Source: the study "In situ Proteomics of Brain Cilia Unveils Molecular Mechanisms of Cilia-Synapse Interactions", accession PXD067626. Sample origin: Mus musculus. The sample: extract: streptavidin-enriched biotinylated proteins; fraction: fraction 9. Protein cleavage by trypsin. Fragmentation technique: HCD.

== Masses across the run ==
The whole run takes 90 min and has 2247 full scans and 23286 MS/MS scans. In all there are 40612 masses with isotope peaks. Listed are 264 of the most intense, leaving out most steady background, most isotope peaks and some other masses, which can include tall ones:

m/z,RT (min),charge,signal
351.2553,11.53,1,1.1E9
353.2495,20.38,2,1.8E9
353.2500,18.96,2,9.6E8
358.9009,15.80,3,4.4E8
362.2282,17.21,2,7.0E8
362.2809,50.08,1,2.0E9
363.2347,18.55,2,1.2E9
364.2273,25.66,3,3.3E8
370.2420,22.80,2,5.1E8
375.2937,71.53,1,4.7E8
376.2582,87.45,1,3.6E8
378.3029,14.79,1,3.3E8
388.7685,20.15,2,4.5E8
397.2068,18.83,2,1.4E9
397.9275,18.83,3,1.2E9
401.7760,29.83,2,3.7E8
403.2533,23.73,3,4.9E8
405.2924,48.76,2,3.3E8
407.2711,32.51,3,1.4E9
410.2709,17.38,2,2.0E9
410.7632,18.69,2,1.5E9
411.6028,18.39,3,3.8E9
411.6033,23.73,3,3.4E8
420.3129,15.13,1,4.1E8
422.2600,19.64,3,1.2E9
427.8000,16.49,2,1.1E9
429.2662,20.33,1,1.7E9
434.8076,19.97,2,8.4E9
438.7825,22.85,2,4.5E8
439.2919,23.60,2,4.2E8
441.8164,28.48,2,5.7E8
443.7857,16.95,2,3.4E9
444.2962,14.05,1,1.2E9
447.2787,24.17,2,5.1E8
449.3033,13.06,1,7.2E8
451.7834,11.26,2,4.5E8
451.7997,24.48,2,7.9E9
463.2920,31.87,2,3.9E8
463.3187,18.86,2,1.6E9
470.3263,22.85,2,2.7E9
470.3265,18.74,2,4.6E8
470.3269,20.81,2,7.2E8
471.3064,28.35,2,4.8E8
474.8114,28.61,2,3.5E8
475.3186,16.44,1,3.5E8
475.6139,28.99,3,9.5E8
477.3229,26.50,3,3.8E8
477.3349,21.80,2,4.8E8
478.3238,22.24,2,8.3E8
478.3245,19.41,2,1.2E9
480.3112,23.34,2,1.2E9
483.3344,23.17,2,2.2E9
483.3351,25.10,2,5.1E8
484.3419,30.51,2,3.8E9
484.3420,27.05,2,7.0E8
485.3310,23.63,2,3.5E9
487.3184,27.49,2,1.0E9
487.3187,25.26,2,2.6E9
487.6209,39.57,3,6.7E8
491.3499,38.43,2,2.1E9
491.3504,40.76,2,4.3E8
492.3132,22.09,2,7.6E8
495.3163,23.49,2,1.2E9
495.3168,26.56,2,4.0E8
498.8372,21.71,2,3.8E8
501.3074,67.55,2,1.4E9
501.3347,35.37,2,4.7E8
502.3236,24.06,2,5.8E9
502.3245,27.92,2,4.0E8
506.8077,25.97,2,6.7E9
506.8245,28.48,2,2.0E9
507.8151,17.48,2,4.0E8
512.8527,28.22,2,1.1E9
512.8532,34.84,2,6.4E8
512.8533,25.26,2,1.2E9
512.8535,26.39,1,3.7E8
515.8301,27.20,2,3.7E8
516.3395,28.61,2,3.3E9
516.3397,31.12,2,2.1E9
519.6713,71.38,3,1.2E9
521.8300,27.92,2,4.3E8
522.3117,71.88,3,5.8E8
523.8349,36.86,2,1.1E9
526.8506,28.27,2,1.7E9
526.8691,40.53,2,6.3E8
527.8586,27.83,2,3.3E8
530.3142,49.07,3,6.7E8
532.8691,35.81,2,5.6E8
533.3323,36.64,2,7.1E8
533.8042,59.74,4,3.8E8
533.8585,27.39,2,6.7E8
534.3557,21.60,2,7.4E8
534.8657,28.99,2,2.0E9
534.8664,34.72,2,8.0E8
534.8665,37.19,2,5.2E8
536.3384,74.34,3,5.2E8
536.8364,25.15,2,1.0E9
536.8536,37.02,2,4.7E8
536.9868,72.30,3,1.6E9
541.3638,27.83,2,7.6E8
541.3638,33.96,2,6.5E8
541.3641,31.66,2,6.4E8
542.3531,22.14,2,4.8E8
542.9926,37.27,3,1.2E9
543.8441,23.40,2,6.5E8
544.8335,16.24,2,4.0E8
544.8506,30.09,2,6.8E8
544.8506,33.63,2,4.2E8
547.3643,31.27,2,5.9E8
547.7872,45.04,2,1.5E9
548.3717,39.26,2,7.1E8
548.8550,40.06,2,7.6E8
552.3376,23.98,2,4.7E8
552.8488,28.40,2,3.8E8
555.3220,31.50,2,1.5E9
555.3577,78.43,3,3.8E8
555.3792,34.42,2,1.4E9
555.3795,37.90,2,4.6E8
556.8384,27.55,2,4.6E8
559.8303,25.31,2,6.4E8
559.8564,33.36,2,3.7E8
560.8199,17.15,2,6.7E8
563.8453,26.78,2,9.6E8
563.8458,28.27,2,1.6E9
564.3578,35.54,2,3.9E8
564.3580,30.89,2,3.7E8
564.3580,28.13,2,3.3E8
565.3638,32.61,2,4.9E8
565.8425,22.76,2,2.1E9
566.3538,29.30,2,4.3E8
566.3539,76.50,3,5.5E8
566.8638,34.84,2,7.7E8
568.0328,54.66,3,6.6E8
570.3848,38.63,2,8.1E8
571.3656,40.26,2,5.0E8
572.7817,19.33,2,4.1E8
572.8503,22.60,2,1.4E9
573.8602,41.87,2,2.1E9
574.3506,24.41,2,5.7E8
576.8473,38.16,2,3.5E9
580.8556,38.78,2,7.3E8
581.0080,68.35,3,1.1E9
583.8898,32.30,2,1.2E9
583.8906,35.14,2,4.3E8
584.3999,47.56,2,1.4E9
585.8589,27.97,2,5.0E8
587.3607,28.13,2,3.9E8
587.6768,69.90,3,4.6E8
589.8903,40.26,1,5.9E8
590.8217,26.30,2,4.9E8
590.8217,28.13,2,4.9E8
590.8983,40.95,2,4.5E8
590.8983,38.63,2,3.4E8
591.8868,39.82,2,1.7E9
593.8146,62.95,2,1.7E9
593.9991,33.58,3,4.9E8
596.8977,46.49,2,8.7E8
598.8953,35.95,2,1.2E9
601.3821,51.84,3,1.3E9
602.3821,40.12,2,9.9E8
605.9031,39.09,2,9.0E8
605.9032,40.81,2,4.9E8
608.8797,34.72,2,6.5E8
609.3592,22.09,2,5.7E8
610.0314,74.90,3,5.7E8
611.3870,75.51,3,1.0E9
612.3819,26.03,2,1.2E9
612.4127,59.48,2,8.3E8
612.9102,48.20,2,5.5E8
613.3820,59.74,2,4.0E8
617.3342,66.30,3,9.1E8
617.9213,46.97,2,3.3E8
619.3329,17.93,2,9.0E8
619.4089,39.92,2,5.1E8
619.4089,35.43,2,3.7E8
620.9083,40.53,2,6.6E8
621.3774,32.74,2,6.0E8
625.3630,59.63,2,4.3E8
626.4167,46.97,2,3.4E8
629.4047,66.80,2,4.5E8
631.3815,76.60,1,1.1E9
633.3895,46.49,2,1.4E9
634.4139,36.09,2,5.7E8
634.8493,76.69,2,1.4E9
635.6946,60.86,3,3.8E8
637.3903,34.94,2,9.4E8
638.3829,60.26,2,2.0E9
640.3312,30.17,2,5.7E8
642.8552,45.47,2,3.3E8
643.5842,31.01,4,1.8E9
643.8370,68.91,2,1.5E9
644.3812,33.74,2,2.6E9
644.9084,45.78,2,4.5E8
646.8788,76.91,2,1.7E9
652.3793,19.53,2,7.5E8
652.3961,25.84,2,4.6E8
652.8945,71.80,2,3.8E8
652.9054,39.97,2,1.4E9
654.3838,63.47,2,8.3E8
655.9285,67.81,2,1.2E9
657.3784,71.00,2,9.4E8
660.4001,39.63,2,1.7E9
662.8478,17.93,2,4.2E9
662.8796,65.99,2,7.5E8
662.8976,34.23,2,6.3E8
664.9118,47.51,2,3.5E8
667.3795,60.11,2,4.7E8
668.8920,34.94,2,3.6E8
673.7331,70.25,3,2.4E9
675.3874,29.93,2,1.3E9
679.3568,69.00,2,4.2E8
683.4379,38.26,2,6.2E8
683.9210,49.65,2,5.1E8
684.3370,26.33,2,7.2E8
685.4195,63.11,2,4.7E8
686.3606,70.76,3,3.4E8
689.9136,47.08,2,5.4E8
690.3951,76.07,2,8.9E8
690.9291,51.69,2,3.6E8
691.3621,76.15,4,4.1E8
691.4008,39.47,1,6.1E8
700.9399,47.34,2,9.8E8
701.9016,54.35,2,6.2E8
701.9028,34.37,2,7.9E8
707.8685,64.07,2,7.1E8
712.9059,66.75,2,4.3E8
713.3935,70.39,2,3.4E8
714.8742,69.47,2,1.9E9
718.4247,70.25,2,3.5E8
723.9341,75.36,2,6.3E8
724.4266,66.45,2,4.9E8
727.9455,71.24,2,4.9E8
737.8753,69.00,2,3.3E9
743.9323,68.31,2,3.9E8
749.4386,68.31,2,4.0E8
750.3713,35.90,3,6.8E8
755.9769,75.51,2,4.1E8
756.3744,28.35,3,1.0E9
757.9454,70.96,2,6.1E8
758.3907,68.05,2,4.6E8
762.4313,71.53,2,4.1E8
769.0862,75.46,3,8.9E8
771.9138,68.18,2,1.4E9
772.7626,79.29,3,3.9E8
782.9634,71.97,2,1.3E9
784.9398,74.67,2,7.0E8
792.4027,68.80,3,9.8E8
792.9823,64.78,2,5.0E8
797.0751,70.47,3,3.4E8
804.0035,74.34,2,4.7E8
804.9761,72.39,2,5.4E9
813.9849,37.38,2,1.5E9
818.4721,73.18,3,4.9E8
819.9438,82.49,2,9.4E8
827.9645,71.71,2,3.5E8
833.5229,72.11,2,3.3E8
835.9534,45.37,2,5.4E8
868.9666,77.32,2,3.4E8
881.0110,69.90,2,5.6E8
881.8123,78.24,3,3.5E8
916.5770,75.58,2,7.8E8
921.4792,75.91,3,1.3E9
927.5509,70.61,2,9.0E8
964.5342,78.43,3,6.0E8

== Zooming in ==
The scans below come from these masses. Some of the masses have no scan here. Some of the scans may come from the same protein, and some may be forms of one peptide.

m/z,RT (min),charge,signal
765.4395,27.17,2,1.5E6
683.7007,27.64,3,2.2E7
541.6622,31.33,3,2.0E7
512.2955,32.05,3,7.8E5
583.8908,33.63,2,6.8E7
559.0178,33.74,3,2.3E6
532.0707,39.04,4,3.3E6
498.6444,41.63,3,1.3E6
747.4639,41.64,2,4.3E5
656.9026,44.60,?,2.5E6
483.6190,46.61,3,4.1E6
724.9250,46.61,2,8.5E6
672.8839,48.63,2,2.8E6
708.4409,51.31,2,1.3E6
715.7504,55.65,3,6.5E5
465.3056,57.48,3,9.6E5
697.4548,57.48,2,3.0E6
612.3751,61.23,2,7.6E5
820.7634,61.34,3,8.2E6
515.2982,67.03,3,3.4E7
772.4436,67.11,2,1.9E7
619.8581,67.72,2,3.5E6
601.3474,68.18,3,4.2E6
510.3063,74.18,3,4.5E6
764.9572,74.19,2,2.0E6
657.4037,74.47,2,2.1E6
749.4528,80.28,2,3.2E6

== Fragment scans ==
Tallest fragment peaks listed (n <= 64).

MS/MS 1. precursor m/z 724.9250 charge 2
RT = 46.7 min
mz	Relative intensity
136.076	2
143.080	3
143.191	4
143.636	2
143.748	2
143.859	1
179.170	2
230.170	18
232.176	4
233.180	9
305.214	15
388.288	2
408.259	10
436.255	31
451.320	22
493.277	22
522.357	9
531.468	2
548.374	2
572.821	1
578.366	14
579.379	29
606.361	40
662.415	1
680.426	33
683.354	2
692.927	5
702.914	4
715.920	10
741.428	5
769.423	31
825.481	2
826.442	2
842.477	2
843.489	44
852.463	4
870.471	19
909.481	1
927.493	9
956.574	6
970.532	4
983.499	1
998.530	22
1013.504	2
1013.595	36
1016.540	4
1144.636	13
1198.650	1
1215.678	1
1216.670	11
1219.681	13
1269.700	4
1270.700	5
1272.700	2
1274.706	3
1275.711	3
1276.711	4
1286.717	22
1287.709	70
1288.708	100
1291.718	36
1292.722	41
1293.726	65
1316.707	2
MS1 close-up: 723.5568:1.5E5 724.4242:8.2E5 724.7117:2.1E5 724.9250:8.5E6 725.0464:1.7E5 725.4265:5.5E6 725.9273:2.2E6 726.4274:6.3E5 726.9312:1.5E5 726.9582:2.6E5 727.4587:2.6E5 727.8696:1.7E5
Candidate: (tmtpro)-MGIYTGAK(tmtpro)
Assignment confidence: 99%
Protein: ATP-dependent 6-phosphofructokinase, platelet type (Pfkp, Q9WUA3)
Peaks accounted for: 136.076: imm Y; 305.214: tag ion; 408.259: a1; 436.255: b1; 451.320: y1; 493.277: b2; 522.357: y2; 578.366: a3; 579.379: y3; 606.361: b3; 662.415: y4-H2O; 680.426: y4; 715.920: precursor-H2O^2+; 741.428: a4; 769.423: b4; 825.481: y5-H2O; 842.477: a5; 843.489: y5; 852.463: b5-H2O; 870.471: b5; 909.481: b6-H2O; 927.493: b6; 956.574: y6; 970.532: a7; 998.530: b7; 1013.595: y7

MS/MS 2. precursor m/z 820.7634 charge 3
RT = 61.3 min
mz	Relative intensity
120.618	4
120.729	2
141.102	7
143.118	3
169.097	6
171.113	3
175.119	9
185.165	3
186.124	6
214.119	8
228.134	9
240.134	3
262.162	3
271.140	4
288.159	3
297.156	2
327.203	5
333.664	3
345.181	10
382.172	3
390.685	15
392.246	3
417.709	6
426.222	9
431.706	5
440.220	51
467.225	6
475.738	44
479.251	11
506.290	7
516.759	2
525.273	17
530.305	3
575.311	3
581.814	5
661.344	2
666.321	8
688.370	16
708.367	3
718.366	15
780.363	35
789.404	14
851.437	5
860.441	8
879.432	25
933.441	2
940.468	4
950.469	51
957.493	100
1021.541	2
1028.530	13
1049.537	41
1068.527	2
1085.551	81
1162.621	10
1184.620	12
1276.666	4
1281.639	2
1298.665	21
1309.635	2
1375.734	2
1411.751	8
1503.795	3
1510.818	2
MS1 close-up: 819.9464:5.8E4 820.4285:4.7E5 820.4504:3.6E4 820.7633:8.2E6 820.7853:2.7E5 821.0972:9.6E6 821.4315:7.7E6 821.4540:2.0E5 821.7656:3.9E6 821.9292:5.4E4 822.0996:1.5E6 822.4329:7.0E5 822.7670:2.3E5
Candidate: (tmtpro)-SNC(cam)NVAVINVGAPAAGMNAAVR
Assignment confidence: 99%
Protein: ATP-dependent 6-phosphofructokinase, platelet type (Pfkp, Q9WUA3)
Peaks accounted for: 141.102: int. AP-CO; 143.118: int. VA-CO; 169.097: int. AP; 171.113: int. VA; 175.119: y1; 186.124: int. NV-CO; 214.119: int. NV; 228.134: int. IN; 240.134: int. APA; 271.140: int. NVG; 297.156: int. GAPA; 327.203: int. VIN; 392.246: b1; 479.251: y10^2+; 506.290: b2; 530.305: y5; 661.344: y6; 666.321: b3; 718.366: y7; 780.363: b4; 789.404: y8; 851.437: a5; 860.441: y9; 879.432: b5; 933.441: b6-NH3; 940.468: y10-NH3; 950.469: b6; 957.493: y10; 1021.541: a7; 1028.530: y11; 1049.537: b7; 1068.527: y12-NH3; 1085.551: y12; 1162.621: b8; 1184.620: y13; 1276.666: b9; 1281.639: y14-NH3; 1298.665: y14; 1375.734: b10; 1411.751: y15; 1503.795: b12; 1510.818: y16

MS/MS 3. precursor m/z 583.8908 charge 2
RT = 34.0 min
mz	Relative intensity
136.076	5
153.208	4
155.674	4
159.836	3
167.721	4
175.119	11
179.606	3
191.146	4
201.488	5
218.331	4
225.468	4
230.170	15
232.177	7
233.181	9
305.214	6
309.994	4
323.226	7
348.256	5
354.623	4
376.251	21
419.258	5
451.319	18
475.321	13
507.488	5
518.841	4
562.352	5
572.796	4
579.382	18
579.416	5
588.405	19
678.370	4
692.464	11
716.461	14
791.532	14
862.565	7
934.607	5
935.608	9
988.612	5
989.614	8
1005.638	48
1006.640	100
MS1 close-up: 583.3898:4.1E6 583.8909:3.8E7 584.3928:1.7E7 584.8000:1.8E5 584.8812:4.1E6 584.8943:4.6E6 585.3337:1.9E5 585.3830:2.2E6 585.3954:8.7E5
Candidate: no reliable match

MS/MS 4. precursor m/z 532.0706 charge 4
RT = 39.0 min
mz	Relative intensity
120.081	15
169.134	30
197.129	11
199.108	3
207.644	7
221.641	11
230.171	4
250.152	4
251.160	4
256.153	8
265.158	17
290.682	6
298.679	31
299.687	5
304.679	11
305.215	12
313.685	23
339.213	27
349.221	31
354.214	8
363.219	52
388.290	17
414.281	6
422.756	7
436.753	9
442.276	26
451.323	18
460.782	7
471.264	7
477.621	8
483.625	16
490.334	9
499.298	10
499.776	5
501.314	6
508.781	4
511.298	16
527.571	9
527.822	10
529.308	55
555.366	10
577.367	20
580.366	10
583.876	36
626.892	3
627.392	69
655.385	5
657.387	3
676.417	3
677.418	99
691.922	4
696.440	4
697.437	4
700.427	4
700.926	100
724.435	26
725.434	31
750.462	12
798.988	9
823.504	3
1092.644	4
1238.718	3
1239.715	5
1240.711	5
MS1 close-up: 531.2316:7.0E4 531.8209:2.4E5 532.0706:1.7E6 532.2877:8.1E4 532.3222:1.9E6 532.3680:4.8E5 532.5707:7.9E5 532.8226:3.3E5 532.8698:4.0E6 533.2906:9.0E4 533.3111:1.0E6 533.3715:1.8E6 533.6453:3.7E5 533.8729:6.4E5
Candidate: (tmtpro)-HSPVFSGK(tmtpro)PEK(tmtpro)
Assignment confidence: 99%
Protein: Ankyrin-2 (Ank2, Q8C8R3)
Peaks accounted for: 120.081: imm F; 169.134: int. PV-CO; 197.129: int. PV; 221.641: b1^2+; 256.153: b2-H2O^2+; 265.158: b2^2+; 304.679: b3-H2O^2+; 305.215: tag ion; 313.685: b3^2+; 339.213: y3^2+; 354.214: b4-H2O^2+; 363.219: b4^2+; 414.281: a1; 436.753: b5^2+; 442.276: b1; 451.323: y1; 471.264: b6-H2O^2+; 483.625: b8^3+; 490.334: int. GK(tmtpro); 499.776: b7-H2O^2+; 501.314: a2; 508.781: b7^2+; 511.298: b2-H2O; 527.571: precursor-H2O^4+; 527.822: precursor-NH3^4+; 529.308: b2; 555.366: y4^2+; 577.367: int. SGK(tmtpro); 580.366: y2; 583.876: y5^2+; 627.392: y6^2+; 677.418: y3; 691.922: y7-H2O^2+; 697.437: a4; 700.926: y7^2+; 724.435: int. FSGK(tmtpro); 725.434: b4; 750.462: y8^2+; 798.988: y9^2+

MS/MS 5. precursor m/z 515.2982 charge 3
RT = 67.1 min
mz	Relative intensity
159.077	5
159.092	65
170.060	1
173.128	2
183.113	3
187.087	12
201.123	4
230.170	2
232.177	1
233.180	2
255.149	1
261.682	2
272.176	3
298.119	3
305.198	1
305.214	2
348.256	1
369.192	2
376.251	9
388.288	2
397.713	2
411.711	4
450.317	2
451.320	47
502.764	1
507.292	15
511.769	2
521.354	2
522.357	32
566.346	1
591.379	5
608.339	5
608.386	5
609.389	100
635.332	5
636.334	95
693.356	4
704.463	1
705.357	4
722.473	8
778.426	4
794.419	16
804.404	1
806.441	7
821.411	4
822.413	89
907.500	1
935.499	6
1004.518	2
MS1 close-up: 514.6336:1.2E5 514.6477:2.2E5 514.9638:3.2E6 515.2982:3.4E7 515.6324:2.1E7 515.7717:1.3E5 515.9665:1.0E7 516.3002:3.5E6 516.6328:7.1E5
Candidate: (tmtpro)-AMEWISAK(tmtpro)
Assignment confidence: 99%
Protein: ATP-dependent 6-phosphofructokinase, platelet type (Pfkp, Q9WUA3)
Peaks accounted for: 159.077: int. SA; 159.092: imm W; 173.128: int. IS-CO; 183.113: int. IS-H2O; 201.123: int. IS; 261.682: y2^2+; 305.198: y3^2+; 305.214: tag ion; 348.256: a1; 376.251: b1; 451.320: y1; 507.292: b2; 522.357: y2; 591.379: y3-H2O; 608.339: a3; 609.389: y3; 636.334: b3; 704.463: y4-H2O; 722.473: y4; 794.419: a4; 804.404: b4-H2O; 822.413: b4; 907.500: a5; 935.499: b5; 1004.518: b6-H2O

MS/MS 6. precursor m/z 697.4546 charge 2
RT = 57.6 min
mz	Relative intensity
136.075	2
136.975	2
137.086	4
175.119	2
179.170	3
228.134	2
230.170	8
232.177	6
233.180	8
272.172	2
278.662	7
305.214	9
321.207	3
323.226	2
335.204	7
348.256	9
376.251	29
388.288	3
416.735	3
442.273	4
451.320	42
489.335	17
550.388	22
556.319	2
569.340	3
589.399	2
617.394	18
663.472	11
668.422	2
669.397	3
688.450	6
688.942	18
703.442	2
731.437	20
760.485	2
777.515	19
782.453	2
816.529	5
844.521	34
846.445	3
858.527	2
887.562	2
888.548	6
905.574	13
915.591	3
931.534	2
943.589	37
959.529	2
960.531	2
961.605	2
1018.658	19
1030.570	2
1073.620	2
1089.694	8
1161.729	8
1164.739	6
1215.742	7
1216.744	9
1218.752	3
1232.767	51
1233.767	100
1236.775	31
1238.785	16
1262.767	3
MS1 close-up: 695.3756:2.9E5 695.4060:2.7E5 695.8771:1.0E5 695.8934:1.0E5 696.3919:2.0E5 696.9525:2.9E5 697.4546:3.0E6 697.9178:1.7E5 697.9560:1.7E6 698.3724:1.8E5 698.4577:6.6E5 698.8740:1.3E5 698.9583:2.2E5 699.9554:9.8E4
Candidate: (tmtpro)-ALQNLVK(tmtpro)
Assignment confidence: 98%
Protein: Importin subunit beta-1 (Kpnb1, P70168)
Peaks accounted for: 228.134: int. NL; 305.214: tag ion; 348.256: a1; 376.251: b1; 451.320: y1; 489.335: b2; 550.388: y2; 589.399: a3; 617.394: b3; 663.472: y3; 688.450: precursor-H2O^2+; 688.942: precursor-NH3^2+; 703.442: a4; 731.437: b4; 760.485: y4-NH3; 777.515: y4; 816.529: a5; 844.521: b5; 888.548: y5-NH3; 905.574: y5; 915.591: a6; 943.589: b6; 1018.658: y6

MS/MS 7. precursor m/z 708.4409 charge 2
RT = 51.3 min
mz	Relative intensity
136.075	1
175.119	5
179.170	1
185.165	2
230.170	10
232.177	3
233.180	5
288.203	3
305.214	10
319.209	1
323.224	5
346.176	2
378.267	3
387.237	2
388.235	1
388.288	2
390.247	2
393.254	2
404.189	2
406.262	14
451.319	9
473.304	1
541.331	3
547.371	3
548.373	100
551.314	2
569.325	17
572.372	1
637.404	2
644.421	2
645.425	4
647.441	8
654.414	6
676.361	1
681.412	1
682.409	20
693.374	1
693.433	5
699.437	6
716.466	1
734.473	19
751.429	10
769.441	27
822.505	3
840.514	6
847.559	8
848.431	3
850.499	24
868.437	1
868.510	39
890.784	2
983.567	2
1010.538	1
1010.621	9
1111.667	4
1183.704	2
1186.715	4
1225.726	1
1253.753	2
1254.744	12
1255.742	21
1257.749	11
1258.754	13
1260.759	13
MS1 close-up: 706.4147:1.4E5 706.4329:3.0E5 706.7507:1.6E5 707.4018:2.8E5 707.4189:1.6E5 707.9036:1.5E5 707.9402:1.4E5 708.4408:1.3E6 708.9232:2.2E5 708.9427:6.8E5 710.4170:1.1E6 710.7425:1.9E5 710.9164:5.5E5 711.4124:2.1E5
Candidate: (tmtpro)-TYISVPK(tmtpro)
Assignment confidence: 99%
Protein: Trafficking protein particle complex subunit 5 (Trappc5, Q9CQA1)
Peaks accounted for: 136.075: imm Y; 305.214: tag ion; 378.267: a1; 406.262: b1; 451.319: y1; 541.331: a2; 548.373: y2; 551.314: b2-H2O; 569.325: b2; 647.441: y3; 654.414: a3; 682.409: b3; 699.437: precursor-H2O^2+; 716.466: y4-H2O; 734.473: y4; 751.429: b4-H2O; 769.441: b4; 840.514: a5; 847.559: y5; 850.499: b5-H2O; 868.510: b5; 1010.621: y6

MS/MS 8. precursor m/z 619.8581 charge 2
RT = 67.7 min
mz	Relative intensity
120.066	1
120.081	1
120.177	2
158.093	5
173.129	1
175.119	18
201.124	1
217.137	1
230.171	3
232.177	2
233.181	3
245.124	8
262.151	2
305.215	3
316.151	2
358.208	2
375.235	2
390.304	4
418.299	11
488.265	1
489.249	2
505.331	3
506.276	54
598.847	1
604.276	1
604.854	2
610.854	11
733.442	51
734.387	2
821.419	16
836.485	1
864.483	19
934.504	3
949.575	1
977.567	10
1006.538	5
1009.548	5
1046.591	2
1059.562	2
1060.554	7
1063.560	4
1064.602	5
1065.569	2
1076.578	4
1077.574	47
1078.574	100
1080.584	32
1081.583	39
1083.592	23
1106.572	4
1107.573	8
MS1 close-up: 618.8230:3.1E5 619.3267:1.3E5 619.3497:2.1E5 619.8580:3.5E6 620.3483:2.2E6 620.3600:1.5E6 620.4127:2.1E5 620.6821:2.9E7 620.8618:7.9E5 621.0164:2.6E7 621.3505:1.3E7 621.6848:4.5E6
Candidate: (tmtpro)-ISLDMLSR
Assignment confidence: 99%
Protein: E3 ubiquitin-protein ligase LRSAM1 (Lrsam1, Q80ZI6)
Peaks accounted for: 158.093: y1-NH3; 173.129: int. SL-CO; 175.119: y1; 201.124: int. SL; 245.124: y2-NH3; 262.151: y2; 305.215: tag ion; 316.151: int. SLD; 358.208: y3-NH3; 375.235: y3; 390.304: a1; 418.299: b1; 488.265: y4-H2O; 489.249: y4-NH3; 505.331: b2; 506.276: y4; 604.276: y5-NH3; 610.854: precursor-H2O^2+; 733.442: b4; 734.387: y6; 821.419: y7; 836.485: a5; 864.483: b5; 949.575: a6; 977.567: b6; 1046.591: b7-H2O; 1064.602: b7

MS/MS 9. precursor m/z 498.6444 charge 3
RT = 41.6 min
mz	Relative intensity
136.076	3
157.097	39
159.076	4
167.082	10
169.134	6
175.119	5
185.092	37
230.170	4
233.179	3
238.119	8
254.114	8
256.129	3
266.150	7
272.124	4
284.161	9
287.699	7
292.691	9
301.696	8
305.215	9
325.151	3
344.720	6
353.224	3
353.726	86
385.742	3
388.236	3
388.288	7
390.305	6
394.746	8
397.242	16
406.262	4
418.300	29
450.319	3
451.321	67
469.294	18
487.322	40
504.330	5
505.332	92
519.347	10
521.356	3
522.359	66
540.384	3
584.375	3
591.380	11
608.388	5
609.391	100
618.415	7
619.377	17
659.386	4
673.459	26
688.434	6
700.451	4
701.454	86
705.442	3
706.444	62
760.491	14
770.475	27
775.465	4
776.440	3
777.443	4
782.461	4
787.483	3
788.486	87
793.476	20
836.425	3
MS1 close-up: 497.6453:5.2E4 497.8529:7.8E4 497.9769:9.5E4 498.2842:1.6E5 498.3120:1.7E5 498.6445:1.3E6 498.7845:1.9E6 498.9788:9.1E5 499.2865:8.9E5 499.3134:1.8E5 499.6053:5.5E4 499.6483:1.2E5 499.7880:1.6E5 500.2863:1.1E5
Candidate: (tmtpro)-LSPVSPSAK(tmtpro)
Assignment confidence: 99%
Protein: Ankyrin-2 (Ank2, Q8C8R3)
Peaks accounted for: 157.097: int. SP-CO; 159.076: int. SA; 167.082: int. SP-H2O; 185.092: int. SP; 238.119: int. PSA-H2O; 254.114: int. SPS-H2O; 256.129: int. PSA; 266.150: int. SPV-H2O; 272.124: int. SPS; 284.161: int. SPV; 305.215: tag ion; 344.720: y4-H2O^2+; 353.726: y4^2+; 388.236: y5-H2O^2+; 390.305: a1; 397.242: y5^2+; 418.300: b1; 451.321: y1; 487.322: b2-H2O; 505.332: b2; 522.359: y2; 584.375: b3-H2O; 591.380: y3-H2O; 609.391: y3; 673.459: a4; 688.434: y4-H2O; 701.454: b4; 706.444: y4; 760.491: a5; 770.475: b5-H2O; 775.465: y5-H2O; 788.486: b5; 793.476: y5

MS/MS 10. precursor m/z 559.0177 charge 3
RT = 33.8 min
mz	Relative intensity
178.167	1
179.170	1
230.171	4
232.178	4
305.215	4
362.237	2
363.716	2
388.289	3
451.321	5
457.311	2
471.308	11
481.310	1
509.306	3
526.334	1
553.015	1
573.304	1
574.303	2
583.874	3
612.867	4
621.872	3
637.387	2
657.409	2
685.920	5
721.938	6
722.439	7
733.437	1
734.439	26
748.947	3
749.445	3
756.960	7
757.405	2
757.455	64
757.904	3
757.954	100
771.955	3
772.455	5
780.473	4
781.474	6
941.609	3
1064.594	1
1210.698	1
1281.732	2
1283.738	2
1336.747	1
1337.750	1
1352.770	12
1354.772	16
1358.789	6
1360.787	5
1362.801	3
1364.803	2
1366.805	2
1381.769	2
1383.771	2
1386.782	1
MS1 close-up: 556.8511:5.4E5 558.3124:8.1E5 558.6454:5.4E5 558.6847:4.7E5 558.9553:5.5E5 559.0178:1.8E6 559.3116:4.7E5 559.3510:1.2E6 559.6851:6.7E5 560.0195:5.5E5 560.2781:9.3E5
Candidate: (tmtpro)-GFK(tmtpro)PGEK(tmtpro)
Assignment confidence: 98%
Protein: 1,5-anhydro-D-fructose reductase (Akr1e2, Q9DCT1)
Peaks accounted for: 305.215: tag ion; 362.237: b1; 451.321: y1; 471.308: b3^2+; 481.310: a2; 509.306: b2; 553.015: precursor-H2O^3+; 583.874: y5^2+; 612.867: b6^2+; 637.387: y3; 657.409: y6^2+; 734.439: y4; 941.609: b3

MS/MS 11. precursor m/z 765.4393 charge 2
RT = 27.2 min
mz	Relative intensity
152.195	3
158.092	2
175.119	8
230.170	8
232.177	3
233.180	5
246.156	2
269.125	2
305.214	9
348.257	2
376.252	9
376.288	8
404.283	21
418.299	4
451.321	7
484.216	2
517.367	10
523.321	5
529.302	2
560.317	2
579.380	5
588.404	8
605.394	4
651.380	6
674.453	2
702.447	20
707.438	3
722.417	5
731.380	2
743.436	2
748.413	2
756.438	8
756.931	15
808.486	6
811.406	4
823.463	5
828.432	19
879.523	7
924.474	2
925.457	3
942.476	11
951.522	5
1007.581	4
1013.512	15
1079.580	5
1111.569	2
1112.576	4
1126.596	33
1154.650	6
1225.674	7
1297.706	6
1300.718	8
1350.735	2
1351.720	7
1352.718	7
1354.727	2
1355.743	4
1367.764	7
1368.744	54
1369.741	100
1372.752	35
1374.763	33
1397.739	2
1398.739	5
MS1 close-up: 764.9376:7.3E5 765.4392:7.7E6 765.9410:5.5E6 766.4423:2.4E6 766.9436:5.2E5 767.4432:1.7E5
Candidate: (tmtpro)-VLANPGNSQVAR
Assignment confidence: 99%
Protein: Importin subunit beta-1 (Kpnb1, P70168)
Peaks accounted for: 158.092: y1-NH3; 175.119: y1; 246.156: y2; 269.125: int. NPG; 305.214: tag ion; 376.288: a1; 404.283: b1; 484.216: int. PGNSQ; 517.367: b2; 560.317: y5; 588.404: b3; 674.453: a4; 702.447: b4; 731.380: y7; 756.438: precursor-H2O^2+; 756.931: precursor-NH3^2+; 811.406: y8-NH3; 828.432: y8; 925.457: y9-NH3; 942.476: y9; 1013.512: y10; 1126.596: y11

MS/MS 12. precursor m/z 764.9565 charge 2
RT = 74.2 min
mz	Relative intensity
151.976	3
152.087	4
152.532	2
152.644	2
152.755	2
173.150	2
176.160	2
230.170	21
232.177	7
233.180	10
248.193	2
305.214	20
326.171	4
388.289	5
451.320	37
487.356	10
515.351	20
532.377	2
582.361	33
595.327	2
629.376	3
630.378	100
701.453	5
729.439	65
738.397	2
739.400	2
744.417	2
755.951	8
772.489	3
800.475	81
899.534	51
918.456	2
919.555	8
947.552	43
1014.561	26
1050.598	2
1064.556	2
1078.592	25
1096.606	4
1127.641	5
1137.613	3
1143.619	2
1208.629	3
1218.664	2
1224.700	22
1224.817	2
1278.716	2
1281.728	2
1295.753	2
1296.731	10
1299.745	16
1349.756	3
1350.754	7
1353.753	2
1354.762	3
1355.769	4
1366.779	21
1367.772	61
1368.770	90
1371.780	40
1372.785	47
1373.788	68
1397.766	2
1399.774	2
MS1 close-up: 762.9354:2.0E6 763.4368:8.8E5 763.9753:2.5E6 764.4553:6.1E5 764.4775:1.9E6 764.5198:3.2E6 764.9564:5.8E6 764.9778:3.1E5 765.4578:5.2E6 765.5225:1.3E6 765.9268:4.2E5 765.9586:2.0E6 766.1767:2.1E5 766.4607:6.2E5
Candidate: (tmtpro)-PLDVAFMK(tmtpro)
Assignment confidence: 99%
Protein: Septin-2 (Septin2, P42208)
Peaks accounted for: 305.214: tag ion; 451.320: y1; 487.356: a2; 515.351: b2; 582.361: y2; 630.378: b3; 755.951: precursor-H2O^2+; 899.534: y5; 919.555: a6; 947.552: b6; 1014.561: y6; 1050.598: a7; 1078.592: b7; 1127.641: y7

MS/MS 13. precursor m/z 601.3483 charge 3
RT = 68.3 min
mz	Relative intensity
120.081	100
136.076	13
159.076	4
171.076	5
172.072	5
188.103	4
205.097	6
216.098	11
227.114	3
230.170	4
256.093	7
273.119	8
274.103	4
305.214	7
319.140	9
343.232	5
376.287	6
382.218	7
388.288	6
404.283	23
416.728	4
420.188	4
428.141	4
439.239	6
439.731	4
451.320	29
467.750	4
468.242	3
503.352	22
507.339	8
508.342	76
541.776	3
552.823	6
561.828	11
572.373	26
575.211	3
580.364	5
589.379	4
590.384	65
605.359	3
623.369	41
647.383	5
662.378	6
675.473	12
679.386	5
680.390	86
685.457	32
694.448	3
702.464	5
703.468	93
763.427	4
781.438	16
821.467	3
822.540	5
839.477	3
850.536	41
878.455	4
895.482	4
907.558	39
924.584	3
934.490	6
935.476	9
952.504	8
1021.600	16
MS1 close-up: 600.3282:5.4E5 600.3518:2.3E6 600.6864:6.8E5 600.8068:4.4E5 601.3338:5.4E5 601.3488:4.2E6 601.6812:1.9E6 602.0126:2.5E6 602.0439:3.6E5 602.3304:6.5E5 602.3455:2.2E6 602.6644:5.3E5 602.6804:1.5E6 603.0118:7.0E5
Candidate: (tmtpro)-VVSIFGNTGDGK(tmtpro)
Assignment confidence: 99%
Protein: Zinc finger FYVE domain-containing protein 1 (Zfyve1, Q810J8)
Peaks accounted for: 120.081: imm F; 159.076: int. TG; 172.072: int. GN; 188.103: int. NT-CO; 205.097: int. FG; 216.098: int. NT; 256.093: int. TGD-H2O; 273.119: int. GNT; 274.103: int. TGD; 305.214: tag ion; 319.140: int. FGN; 376.287: a1; 382.218: y5-H2O^2+; 404.283: b1; 420.188: int. FGNT; 439.239: y6-H2O^2+; 439.731: y6-NH3^2+; 451.320: y1; 467.750: y7-H2O^2+; 468.242: y7-NH3^2+; 503.352: b2; 508.342: y2; 541.776: y8-NH3^2+; 572.373: b3-H2O; 590.384: b3; 605.359: y3-H2O; 623.369: y3; 662.378: y4-H2O; 675.473: a4; 680.390: y4; 685.457: b4-H2O; 703.468: b4; 763.427: y5-H2O; 781.438: y5; 822.540: a5; 850.536: b5; 878.455: y6-NH3; 895.482: y6; 907.558: b6; 934.490: y7-H2O; 935.476: y7-NH3; 952.504: y7; 1021.600: b7

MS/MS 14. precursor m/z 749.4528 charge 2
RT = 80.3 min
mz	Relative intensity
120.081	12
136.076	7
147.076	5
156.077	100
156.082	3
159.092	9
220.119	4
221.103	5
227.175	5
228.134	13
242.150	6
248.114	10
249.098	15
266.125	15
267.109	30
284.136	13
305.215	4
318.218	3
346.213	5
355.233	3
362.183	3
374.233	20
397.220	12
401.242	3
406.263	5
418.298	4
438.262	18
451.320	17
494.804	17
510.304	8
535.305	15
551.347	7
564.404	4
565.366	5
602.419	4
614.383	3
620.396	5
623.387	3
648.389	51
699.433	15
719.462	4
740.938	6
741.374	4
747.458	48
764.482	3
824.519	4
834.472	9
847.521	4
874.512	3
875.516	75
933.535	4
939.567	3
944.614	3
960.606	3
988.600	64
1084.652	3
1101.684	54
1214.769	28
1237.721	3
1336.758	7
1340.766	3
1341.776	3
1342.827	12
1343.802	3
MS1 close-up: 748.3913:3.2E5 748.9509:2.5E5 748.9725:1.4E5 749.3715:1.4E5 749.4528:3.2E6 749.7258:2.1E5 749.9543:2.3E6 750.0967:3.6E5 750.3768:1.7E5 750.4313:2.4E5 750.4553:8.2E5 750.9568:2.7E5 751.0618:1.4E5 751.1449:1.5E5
Candidate: (tmtpro)-TEIVQLLLQH
Assignment confidence: 99%
Protein: Ankyrin-2 (Ank2, Q8C8R3)
Peaks accounted for: 156.077: y1; 227.175: int. LL; 228.134: int. VQ; 242.150: int. QL; 266.125: y2-H2O; 267.109: y2-NH3; 284.136: y2; 305.215: tag ion; 355.233: int. QLL; 397.220: y3; 406.263: b1; 510.304: y4; 535.305: b2; 620.396: a3; 623.387: y5; 648.389: b3; 719.462: a4; 740.938: precursor-NH3^2+; 747.458: b4; 847.521: a5; 875.516: b5; 960.606: a6; 988.600: b6; 1084.652: b7-NH3; 1101.684: b7; 1214.769: b8; 1342.827: b9

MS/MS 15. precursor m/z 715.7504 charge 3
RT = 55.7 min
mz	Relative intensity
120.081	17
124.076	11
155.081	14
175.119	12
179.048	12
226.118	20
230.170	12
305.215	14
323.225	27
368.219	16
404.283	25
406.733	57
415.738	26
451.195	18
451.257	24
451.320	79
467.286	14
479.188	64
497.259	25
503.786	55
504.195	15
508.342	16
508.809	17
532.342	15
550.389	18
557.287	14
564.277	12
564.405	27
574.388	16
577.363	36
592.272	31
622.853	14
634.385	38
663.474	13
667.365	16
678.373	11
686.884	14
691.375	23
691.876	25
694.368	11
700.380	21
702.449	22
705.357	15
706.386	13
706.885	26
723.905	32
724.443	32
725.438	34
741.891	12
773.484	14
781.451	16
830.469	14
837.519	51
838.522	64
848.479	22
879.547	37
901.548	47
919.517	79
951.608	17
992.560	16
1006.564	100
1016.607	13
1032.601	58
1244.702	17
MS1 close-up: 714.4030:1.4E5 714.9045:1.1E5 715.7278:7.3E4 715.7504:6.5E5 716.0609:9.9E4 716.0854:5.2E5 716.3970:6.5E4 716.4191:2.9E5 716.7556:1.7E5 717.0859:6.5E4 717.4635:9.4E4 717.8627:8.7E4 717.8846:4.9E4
Candidate: (tmtpro)-VGLQAQPMHSELVK(tmtpro)
Assignment confidence: 99%
Protein: Ankyrin-2 (Ank2, Q8C8R3)
Peaks accounted for: 305.215: tag ion; 404.283: b1; 451.320: y1; 508.809: y6^2+; 550.389: y2; 574.388: b3; 622.853: y8^2+; 663.474: y3; 678.373: y9-NH3^2+; 686.884: y9^2+; 702.449: b4; 741.891: b11^2+; 773.484: b5; 879.547: y5; 901.548: b6; 1016.607: y6; 1244.702: y8

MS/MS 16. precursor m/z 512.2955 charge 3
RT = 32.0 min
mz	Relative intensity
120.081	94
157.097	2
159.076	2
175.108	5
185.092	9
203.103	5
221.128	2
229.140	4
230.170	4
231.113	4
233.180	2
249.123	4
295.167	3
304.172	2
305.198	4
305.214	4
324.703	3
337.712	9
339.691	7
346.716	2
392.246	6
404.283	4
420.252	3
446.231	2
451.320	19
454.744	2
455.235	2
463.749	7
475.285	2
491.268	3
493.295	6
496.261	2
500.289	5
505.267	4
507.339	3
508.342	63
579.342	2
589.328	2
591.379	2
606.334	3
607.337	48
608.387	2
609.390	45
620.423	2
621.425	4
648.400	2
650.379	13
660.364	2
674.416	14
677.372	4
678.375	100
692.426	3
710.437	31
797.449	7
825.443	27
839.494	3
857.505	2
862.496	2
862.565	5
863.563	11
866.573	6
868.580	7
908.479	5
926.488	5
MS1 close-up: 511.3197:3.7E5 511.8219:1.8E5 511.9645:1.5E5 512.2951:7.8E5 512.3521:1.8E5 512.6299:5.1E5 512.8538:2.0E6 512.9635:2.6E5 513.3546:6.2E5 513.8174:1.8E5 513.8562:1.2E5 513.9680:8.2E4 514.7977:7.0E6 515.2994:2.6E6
Candidate: (tmtpro)-STNAFTTGK(tmtpro)
Assignment confidence: 99%
Protein: Gamma-aminobutyric acid receptor subunit alpha-5 (Gabra5, Q8BHJ7)
Peaks accounted for: 120.081: imm F; 159.076: int. TG; 175.108: int. TT-CO; 185.092: int. TT-H2O; 203.103: int. TT; 221.128: int. FT-CO; 231.113: int. FT-H2O; 249.123: int. FT; 305.198: y3^2+; 305.214: tag ion; 346.716: y4-H2O^2+; 392.246: b1; 420.252: y5-H2O^2+; 451.320: y1; 475.285: b2-H2O; 493.295: b2; 508.342: y2; 579.342: a3; 589.328: b3-H2O; 591.379: y3-H2O; 607.337: b3; 609.390: y3; 650.379: a4; 660.364: b4-H2O; 678.375: b4; 692.426: y4-H2O; 710.437: y4; 797.449: a5; 825.443: b5; 839.494: y5-H2O; 857.505: y5; 908.479: b6-H2O; 926.488: b6

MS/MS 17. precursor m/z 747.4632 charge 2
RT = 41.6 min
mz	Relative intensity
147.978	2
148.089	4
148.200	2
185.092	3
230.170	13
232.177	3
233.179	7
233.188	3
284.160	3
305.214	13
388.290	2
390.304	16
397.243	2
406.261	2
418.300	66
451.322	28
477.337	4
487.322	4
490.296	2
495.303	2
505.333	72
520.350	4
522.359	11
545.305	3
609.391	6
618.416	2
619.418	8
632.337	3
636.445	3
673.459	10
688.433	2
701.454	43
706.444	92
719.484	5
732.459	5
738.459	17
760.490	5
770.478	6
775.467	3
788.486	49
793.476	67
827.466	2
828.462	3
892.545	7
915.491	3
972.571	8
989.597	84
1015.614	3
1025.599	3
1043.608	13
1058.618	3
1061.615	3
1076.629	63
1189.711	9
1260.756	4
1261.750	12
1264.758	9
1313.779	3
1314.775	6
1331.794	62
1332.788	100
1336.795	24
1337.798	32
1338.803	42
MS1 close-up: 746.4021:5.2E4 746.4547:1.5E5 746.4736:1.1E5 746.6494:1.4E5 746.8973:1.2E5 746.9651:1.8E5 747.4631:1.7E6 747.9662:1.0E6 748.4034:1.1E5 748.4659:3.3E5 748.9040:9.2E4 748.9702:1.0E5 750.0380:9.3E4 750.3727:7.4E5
The same neutral mass as scan 9, at another charge and at about the same time. Recurring here: that scan's b4, b5, y1, y2, y3, y4, y5 and y5^2+.
Candidate: (tmtpro)-LSPVSPSAK(tmtpro)
Assignment confidence: 99%
Protein: Ankyrin-2 (Ank2, Q8C8R3)
Peaks accounted for: 185.092: int. SP; 284.160: int. SPV; 305.214: tag ion; 390.304: a1; 397.243: y5^2+; 418.300: b1; 451.322: y1; 477.337: a2; 487.322: b2-H2O; 495.303: y7^2+; 505.333: b2; 522.359: y2; 609.391: y3; 673.459: a4; 688.433: y4-H2O; 701.454: b4; 706.444: y4; 738.459: precursor-H2O^2+; 760.490: a5; 770.478: b5-H2O; 775.467: y5-H2O; 788.486: b5; 793.476: y5; 892.545: y6; 972.571: b7; 989.597: y7; 1015.614: a8; 1025.599: b8-H2O; 1043.608: b8; 1058.618: y8-H2O; 1076.629: y8

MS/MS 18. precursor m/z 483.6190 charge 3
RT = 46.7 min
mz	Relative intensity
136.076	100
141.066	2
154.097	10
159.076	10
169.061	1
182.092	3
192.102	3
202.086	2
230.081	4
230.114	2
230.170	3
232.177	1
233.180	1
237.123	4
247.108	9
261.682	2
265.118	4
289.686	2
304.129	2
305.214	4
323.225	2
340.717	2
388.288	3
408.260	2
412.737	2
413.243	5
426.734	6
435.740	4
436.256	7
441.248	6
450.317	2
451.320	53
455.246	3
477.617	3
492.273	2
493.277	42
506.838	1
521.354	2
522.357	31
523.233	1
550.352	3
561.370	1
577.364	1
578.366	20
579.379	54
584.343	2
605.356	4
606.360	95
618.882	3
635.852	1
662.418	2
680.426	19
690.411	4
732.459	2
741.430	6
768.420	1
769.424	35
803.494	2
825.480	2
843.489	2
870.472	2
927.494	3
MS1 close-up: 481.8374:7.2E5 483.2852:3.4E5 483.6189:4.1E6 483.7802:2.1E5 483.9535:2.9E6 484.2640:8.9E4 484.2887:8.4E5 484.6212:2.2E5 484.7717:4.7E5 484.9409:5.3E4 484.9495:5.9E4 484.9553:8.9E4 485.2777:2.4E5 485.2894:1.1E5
The same neutral mass as scan 1, at another charge and at about the same time. Shared peaks include that scan's b4, b5, b6, y1, y2, y3, y4 and y5.
Candidate: (tmtpro)-MGIYTGAK(tmtpro)
Assignment confidence: 99%
Protein: ATP-dependent 6-phosphofructokinase, platelet type (Pfkp, Q9WUA3)
Peaks accounted for: 136.076: imm Y; 141.066: int. TG-H2O; 159.076: int. TG; 230.114: int. TGA; 237.123: int. YT-CO; 247.108: int. YT-H2O; 261.682: y2^2+; 265.118: int. YT; 305.214: tag ion; 340.717: y4^2+; 408.260: a1; 413.243: y5-H2O^2+; 436.256: b1; 451.320: y1; 477.617: precursor-H2O^3+; 493.277: b2; 522.357: y2; 561.370: y3-H2O; 578.366: a3; 579.379: y3; 606.360: b3; 662.418: y4-H2O; 680.426: y4; 741.430: a4; 769.424: b4; 825.480: y5-H2O; 843.489: y5; 870.472: b5; 927.494: b6

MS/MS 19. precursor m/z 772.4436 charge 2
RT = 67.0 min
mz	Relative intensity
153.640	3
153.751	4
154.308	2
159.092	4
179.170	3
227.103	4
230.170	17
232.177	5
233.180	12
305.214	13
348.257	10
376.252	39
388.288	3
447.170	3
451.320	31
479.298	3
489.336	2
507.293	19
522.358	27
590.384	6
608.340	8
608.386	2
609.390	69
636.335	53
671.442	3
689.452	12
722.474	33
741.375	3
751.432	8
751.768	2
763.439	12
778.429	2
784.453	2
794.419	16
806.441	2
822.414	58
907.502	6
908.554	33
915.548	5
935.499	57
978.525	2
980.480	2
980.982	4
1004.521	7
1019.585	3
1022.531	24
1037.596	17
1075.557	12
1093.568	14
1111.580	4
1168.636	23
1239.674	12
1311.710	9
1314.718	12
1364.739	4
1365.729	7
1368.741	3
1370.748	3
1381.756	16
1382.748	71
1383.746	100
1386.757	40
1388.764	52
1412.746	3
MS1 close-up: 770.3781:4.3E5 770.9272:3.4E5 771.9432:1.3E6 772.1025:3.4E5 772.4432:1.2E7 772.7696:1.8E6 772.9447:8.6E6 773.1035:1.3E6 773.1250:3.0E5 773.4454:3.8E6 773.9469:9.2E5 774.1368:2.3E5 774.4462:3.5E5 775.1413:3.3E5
Same neutral mass as scan 5, in a different charge state and at about the same time. Shared peaks include scan 5's b2, b3, b4, b5, y1, y2, y3 and y4.
Candidate: (tmtpro)-AMEWISAK(tmtpro)
Assignment confidence: 99%
Protein: ATP-dependent 6-phosphofructokinase, platelet type (Pfkp, Q9WUA3)
Peaks accounted for: 159.092: imm W; 305.214: tag ion; 348.257: a1; 376.252: b1; 447.170: int. MEW; 451.320: y1; 479.298: a2; 507.293: b2; 522.358: y2; 608.340: a3; 609.390: y3; 636.335: b3; 722.474: y4; 763.439: precursor-H2O^2+; 794.419: a4; 822.414: b4; 907.502: a5; 908.554: y5; 935.499: b5; 1004.521: b6-H2O; 1019.585: y6-H2O; 1022.531: b6; 1037.596: y6; 1075.557: b7-H2O; 1093.568: b7; 1168.636: y7

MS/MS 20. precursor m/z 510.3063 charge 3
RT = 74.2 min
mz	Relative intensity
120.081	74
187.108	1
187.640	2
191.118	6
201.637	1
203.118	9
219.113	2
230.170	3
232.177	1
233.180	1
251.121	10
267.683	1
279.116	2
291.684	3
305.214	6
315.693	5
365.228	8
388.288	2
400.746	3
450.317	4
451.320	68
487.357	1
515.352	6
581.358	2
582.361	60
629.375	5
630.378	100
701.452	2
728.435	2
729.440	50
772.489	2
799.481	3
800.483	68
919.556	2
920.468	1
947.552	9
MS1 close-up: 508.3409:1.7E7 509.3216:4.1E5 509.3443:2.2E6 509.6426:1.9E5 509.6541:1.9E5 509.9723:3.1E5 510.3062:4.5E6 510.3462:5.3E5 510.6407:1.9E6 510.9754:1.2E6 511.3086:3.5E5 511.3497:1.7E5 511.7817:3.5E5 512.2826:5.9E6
The same neutral mass as scan 12, in a different charge state and at about the same time. The peaks in common include that scan's b2, b3, b6, y1 and y2.
Candidate: (tmtpro)-PLDVAFMK(tmtpro)
Assignment confidence: 99%
Protein: Septin-2 (Septin2, P42208)
Peaks accounted for: 120.081: imm F; 191.118: int. AF-CO; 219.113: int. AF; 251.121: int. FM-CO; 279.116: int. FM; 291.684: y2^2+; 305.214: tag ion; 451.320: y1; 487.357: a2; 515.352: b2; 582.361: y2; 630.378: b3; 701.452: a4; 729.440: b4; 772.489: a5; 800.483: b5; 919.556: a6; 947.552: b6

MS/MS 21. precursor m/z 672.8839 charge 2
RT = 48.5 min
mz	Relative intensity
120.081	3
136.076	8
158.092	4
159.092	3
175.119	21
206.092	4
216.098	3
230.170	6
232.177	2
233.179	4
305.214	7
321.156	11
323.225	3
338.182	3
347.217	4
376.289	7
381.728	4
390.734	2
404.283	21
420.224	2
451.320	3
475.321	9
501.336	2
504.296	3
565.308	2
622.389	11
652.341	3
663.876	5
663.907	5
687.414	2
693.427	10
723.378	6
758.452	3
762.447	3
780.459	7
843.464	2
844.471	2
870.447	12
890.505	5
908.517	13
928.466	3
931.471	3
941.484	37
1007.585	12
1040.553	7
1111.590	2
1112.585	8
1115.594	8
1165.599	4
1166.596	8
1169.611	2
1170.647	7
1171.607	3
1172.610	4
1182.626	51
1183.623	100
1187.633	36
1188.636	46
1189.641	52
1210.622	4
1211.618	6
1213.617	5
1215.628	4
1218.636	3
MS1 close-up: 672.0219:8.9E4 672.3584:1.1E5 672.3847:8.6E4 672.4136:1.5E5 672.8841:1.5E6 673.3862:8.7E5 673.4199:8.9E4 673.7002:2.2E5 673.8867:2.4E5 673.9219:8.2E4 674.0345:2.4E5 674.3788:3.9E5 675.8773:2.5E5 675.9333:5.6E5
Candidate: (tmtpro)-VAFASQVYR
Assignment confidence: 99%
Protein: Ankyrin-2 (Ank2, Q8C8R3)
Peaks accounted for: 120.081: imm F; 136.076: imm Y; 158.092: y1-NH3; 175.119: y1; 305.214: tag ion; 321.156: y2-NH3; 338.182: y2; 376.289: a1; 404.283: b1; 420.224: y3-NH3; 475.321: b2; 565.308: y4; 622.389: b3; 652.341: y5; 663.876: precursor-H2O^2+; 693.427: b4; 723.378: y6; 762.447: b5-H2O; 780.459: b5; 870.447: y7; 890.505: b6-H2O; 908.517: b6; 941.484: y8; 1007.585: b7; 1170.647: b8

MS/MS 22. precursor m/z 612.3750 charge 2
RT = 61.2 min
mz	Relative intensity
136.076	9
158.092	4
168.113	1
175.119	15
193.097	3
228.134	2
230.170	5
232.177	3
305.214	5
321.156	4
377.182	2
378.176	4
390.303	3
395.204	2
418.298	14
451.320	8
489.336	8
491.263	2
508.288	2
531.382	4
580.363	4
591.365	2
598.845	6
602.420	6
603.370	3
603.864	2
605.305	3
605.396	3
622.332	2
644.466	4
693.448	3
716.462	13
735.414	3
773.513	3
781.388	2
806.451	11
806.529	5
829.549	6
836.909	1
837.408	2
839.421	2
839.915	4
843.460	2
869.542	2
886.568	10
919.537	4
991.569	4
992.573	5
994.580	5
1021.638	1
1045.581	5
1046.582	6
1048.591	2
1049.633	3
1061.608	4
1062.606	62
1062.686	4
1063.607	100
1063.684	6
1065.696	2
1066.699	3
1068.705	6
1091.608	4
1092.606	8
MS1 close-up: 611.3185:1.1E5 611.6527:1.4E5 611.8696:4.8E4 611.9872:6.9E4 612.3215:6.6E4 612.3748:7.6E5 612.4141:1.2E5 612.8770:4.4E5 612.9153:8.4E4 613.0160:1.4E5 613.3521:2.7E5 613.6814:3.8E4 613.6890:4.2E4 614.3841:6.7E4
Candidate: (tmtpro)-LAINLGYR
Assignment confidence: 99%
Protein: 1,5-anhydro-D-fructose reductase (Akr1e2, Q9DCT1)
Peaks accounted for: 136.076: imm Y; 158.092: y1-NH3; 175.119: y1; 305.214: tag ion; 321.156: y2-NH3; 378.176: y3-NH3; 390.303: a1; 395.204: y3; 418.298: b1; 489.336: b2; 491.263: y4-NH3; 508.288: y4; 602.420: b3; 603.370: precursor-H2O^2+; 603.864: precursor-NH3^2+; 605.305: y5-NH3; 622.332: y5; 716.462: b4; 735.414: y6; 806.451: y7; 829.549: b5; 869.542: b6-NH3; 886.568: b6; 1021.638: a7; 1049.633: b7

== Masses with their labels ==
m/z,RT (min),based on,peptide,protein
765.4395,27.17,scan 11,(tmtpro)-VLANPGNSQVAR,Kpnb1
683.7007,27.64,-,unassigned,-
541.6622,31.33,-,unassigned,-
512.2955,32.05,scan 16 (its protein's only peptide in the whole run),(tmtpro)-STNAFTTGK(tmtpro),Gabra5 (rests on one peptide)
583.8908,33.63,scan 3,unassigned,-
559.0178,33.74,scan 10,(tmtpro)-GFK(tmtpro)PGEK(tmtpro),Akr1e2
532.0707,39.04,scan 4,(tmtpro)-HSPVFSGK(tmtpro)PEK(tmtpro),Ank2
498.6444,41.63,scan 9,(tmtpro)-LSPVSPSAK(tmtpro),Ank2
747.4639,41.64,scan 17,(tmtpro)-LSPVSPSAK(tmtpro),Ank2
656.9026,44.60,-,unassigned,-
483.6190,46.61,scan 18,(tmtpro)-MGIYTGAK(tmtpro),Pfkp
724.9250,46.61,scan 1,(tmtpro)-MGIYTGAK(tmtpro),Pfkp
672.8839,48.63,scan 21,(tmtpro)-VAFASQVYR,Ank2
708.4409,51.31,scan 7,(tmtpro)-TYISVPK(tmtpro),Trappc5
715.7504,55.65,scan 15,(tmtpro)-VGLQAQPMHSELVK(tmtpro),Ank2
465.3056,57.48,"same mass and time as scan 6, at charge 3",(tmtpro)-ALQNLVK(tmtpro),Kpnb1
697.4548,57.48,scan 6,(tmtpro)-ALQNLVK(tmtpro),Kpnb1
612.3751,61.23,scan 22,(tmtpro)-LAINLGYR,Akr1e2
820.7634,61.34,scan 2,(tmtpro)-SNC(cam)NVAVINVGAPAAGMNAAVR,Pfkp
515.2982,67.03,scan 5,(tmtpro)-AMEWISAK(tmtpro),Pfkp
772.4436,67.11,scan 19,(tmtpro)-AMEWISAK(tmtpro),Pfkp
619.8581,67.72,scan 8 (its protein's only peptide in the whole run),(tmtpro)-ISLDMLSR,Lrsam1 (rests on one peptide)
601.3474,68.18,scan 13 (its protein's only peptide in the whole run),(tmtpro)-VVSIFGNTGDGK(tmtpro),Zfyve1 (rests on one peptide)
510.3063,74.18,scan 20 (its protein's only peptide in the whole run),(tmtpro)-PLDVAFMK(tmtpro),Septin2 (rests on one peptide)
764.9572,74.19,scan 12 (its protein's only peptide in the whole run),(tmtpro)-PLDVAFMK(tmtpro),Septin2 (rests on one peptide)
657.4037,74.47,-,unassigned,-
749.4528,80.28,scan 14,(tmtpro)-TEIVQLLLQH,Ank2

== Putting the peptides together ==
- Scans 1, 2, 5, 18 and 19: 3 peptides of ATP-dependent 6-phosphofructokinase, platelet type (Pfkp, Q9WUA3). These scans cover residues 48-55, 408-429 and 692-699 of its 784 residues.
- Scans 4, 9, 14, 15, 17 and 21: 5 peptides of Ankyrin-2 (Ank2, Q8C8R3). These scans cover residues 510-519, 1161-1174, 1278-1286, 1815-1823 and 1827-1837 of its 3898 residues.
- Scans 6 and 11: 2 peptides of Importin subunit beta-1 (Kpnb1, P70168). These scans cover residues 43-54 and 237-243 of its 876 residues.
- Scans 10 and 22: 2 peptides of 1,5-anhydro-D-fructose reductase (Akr1e2, Q9DCT1). These scans cover residues 25-32 and 106-112 of its 301 residues.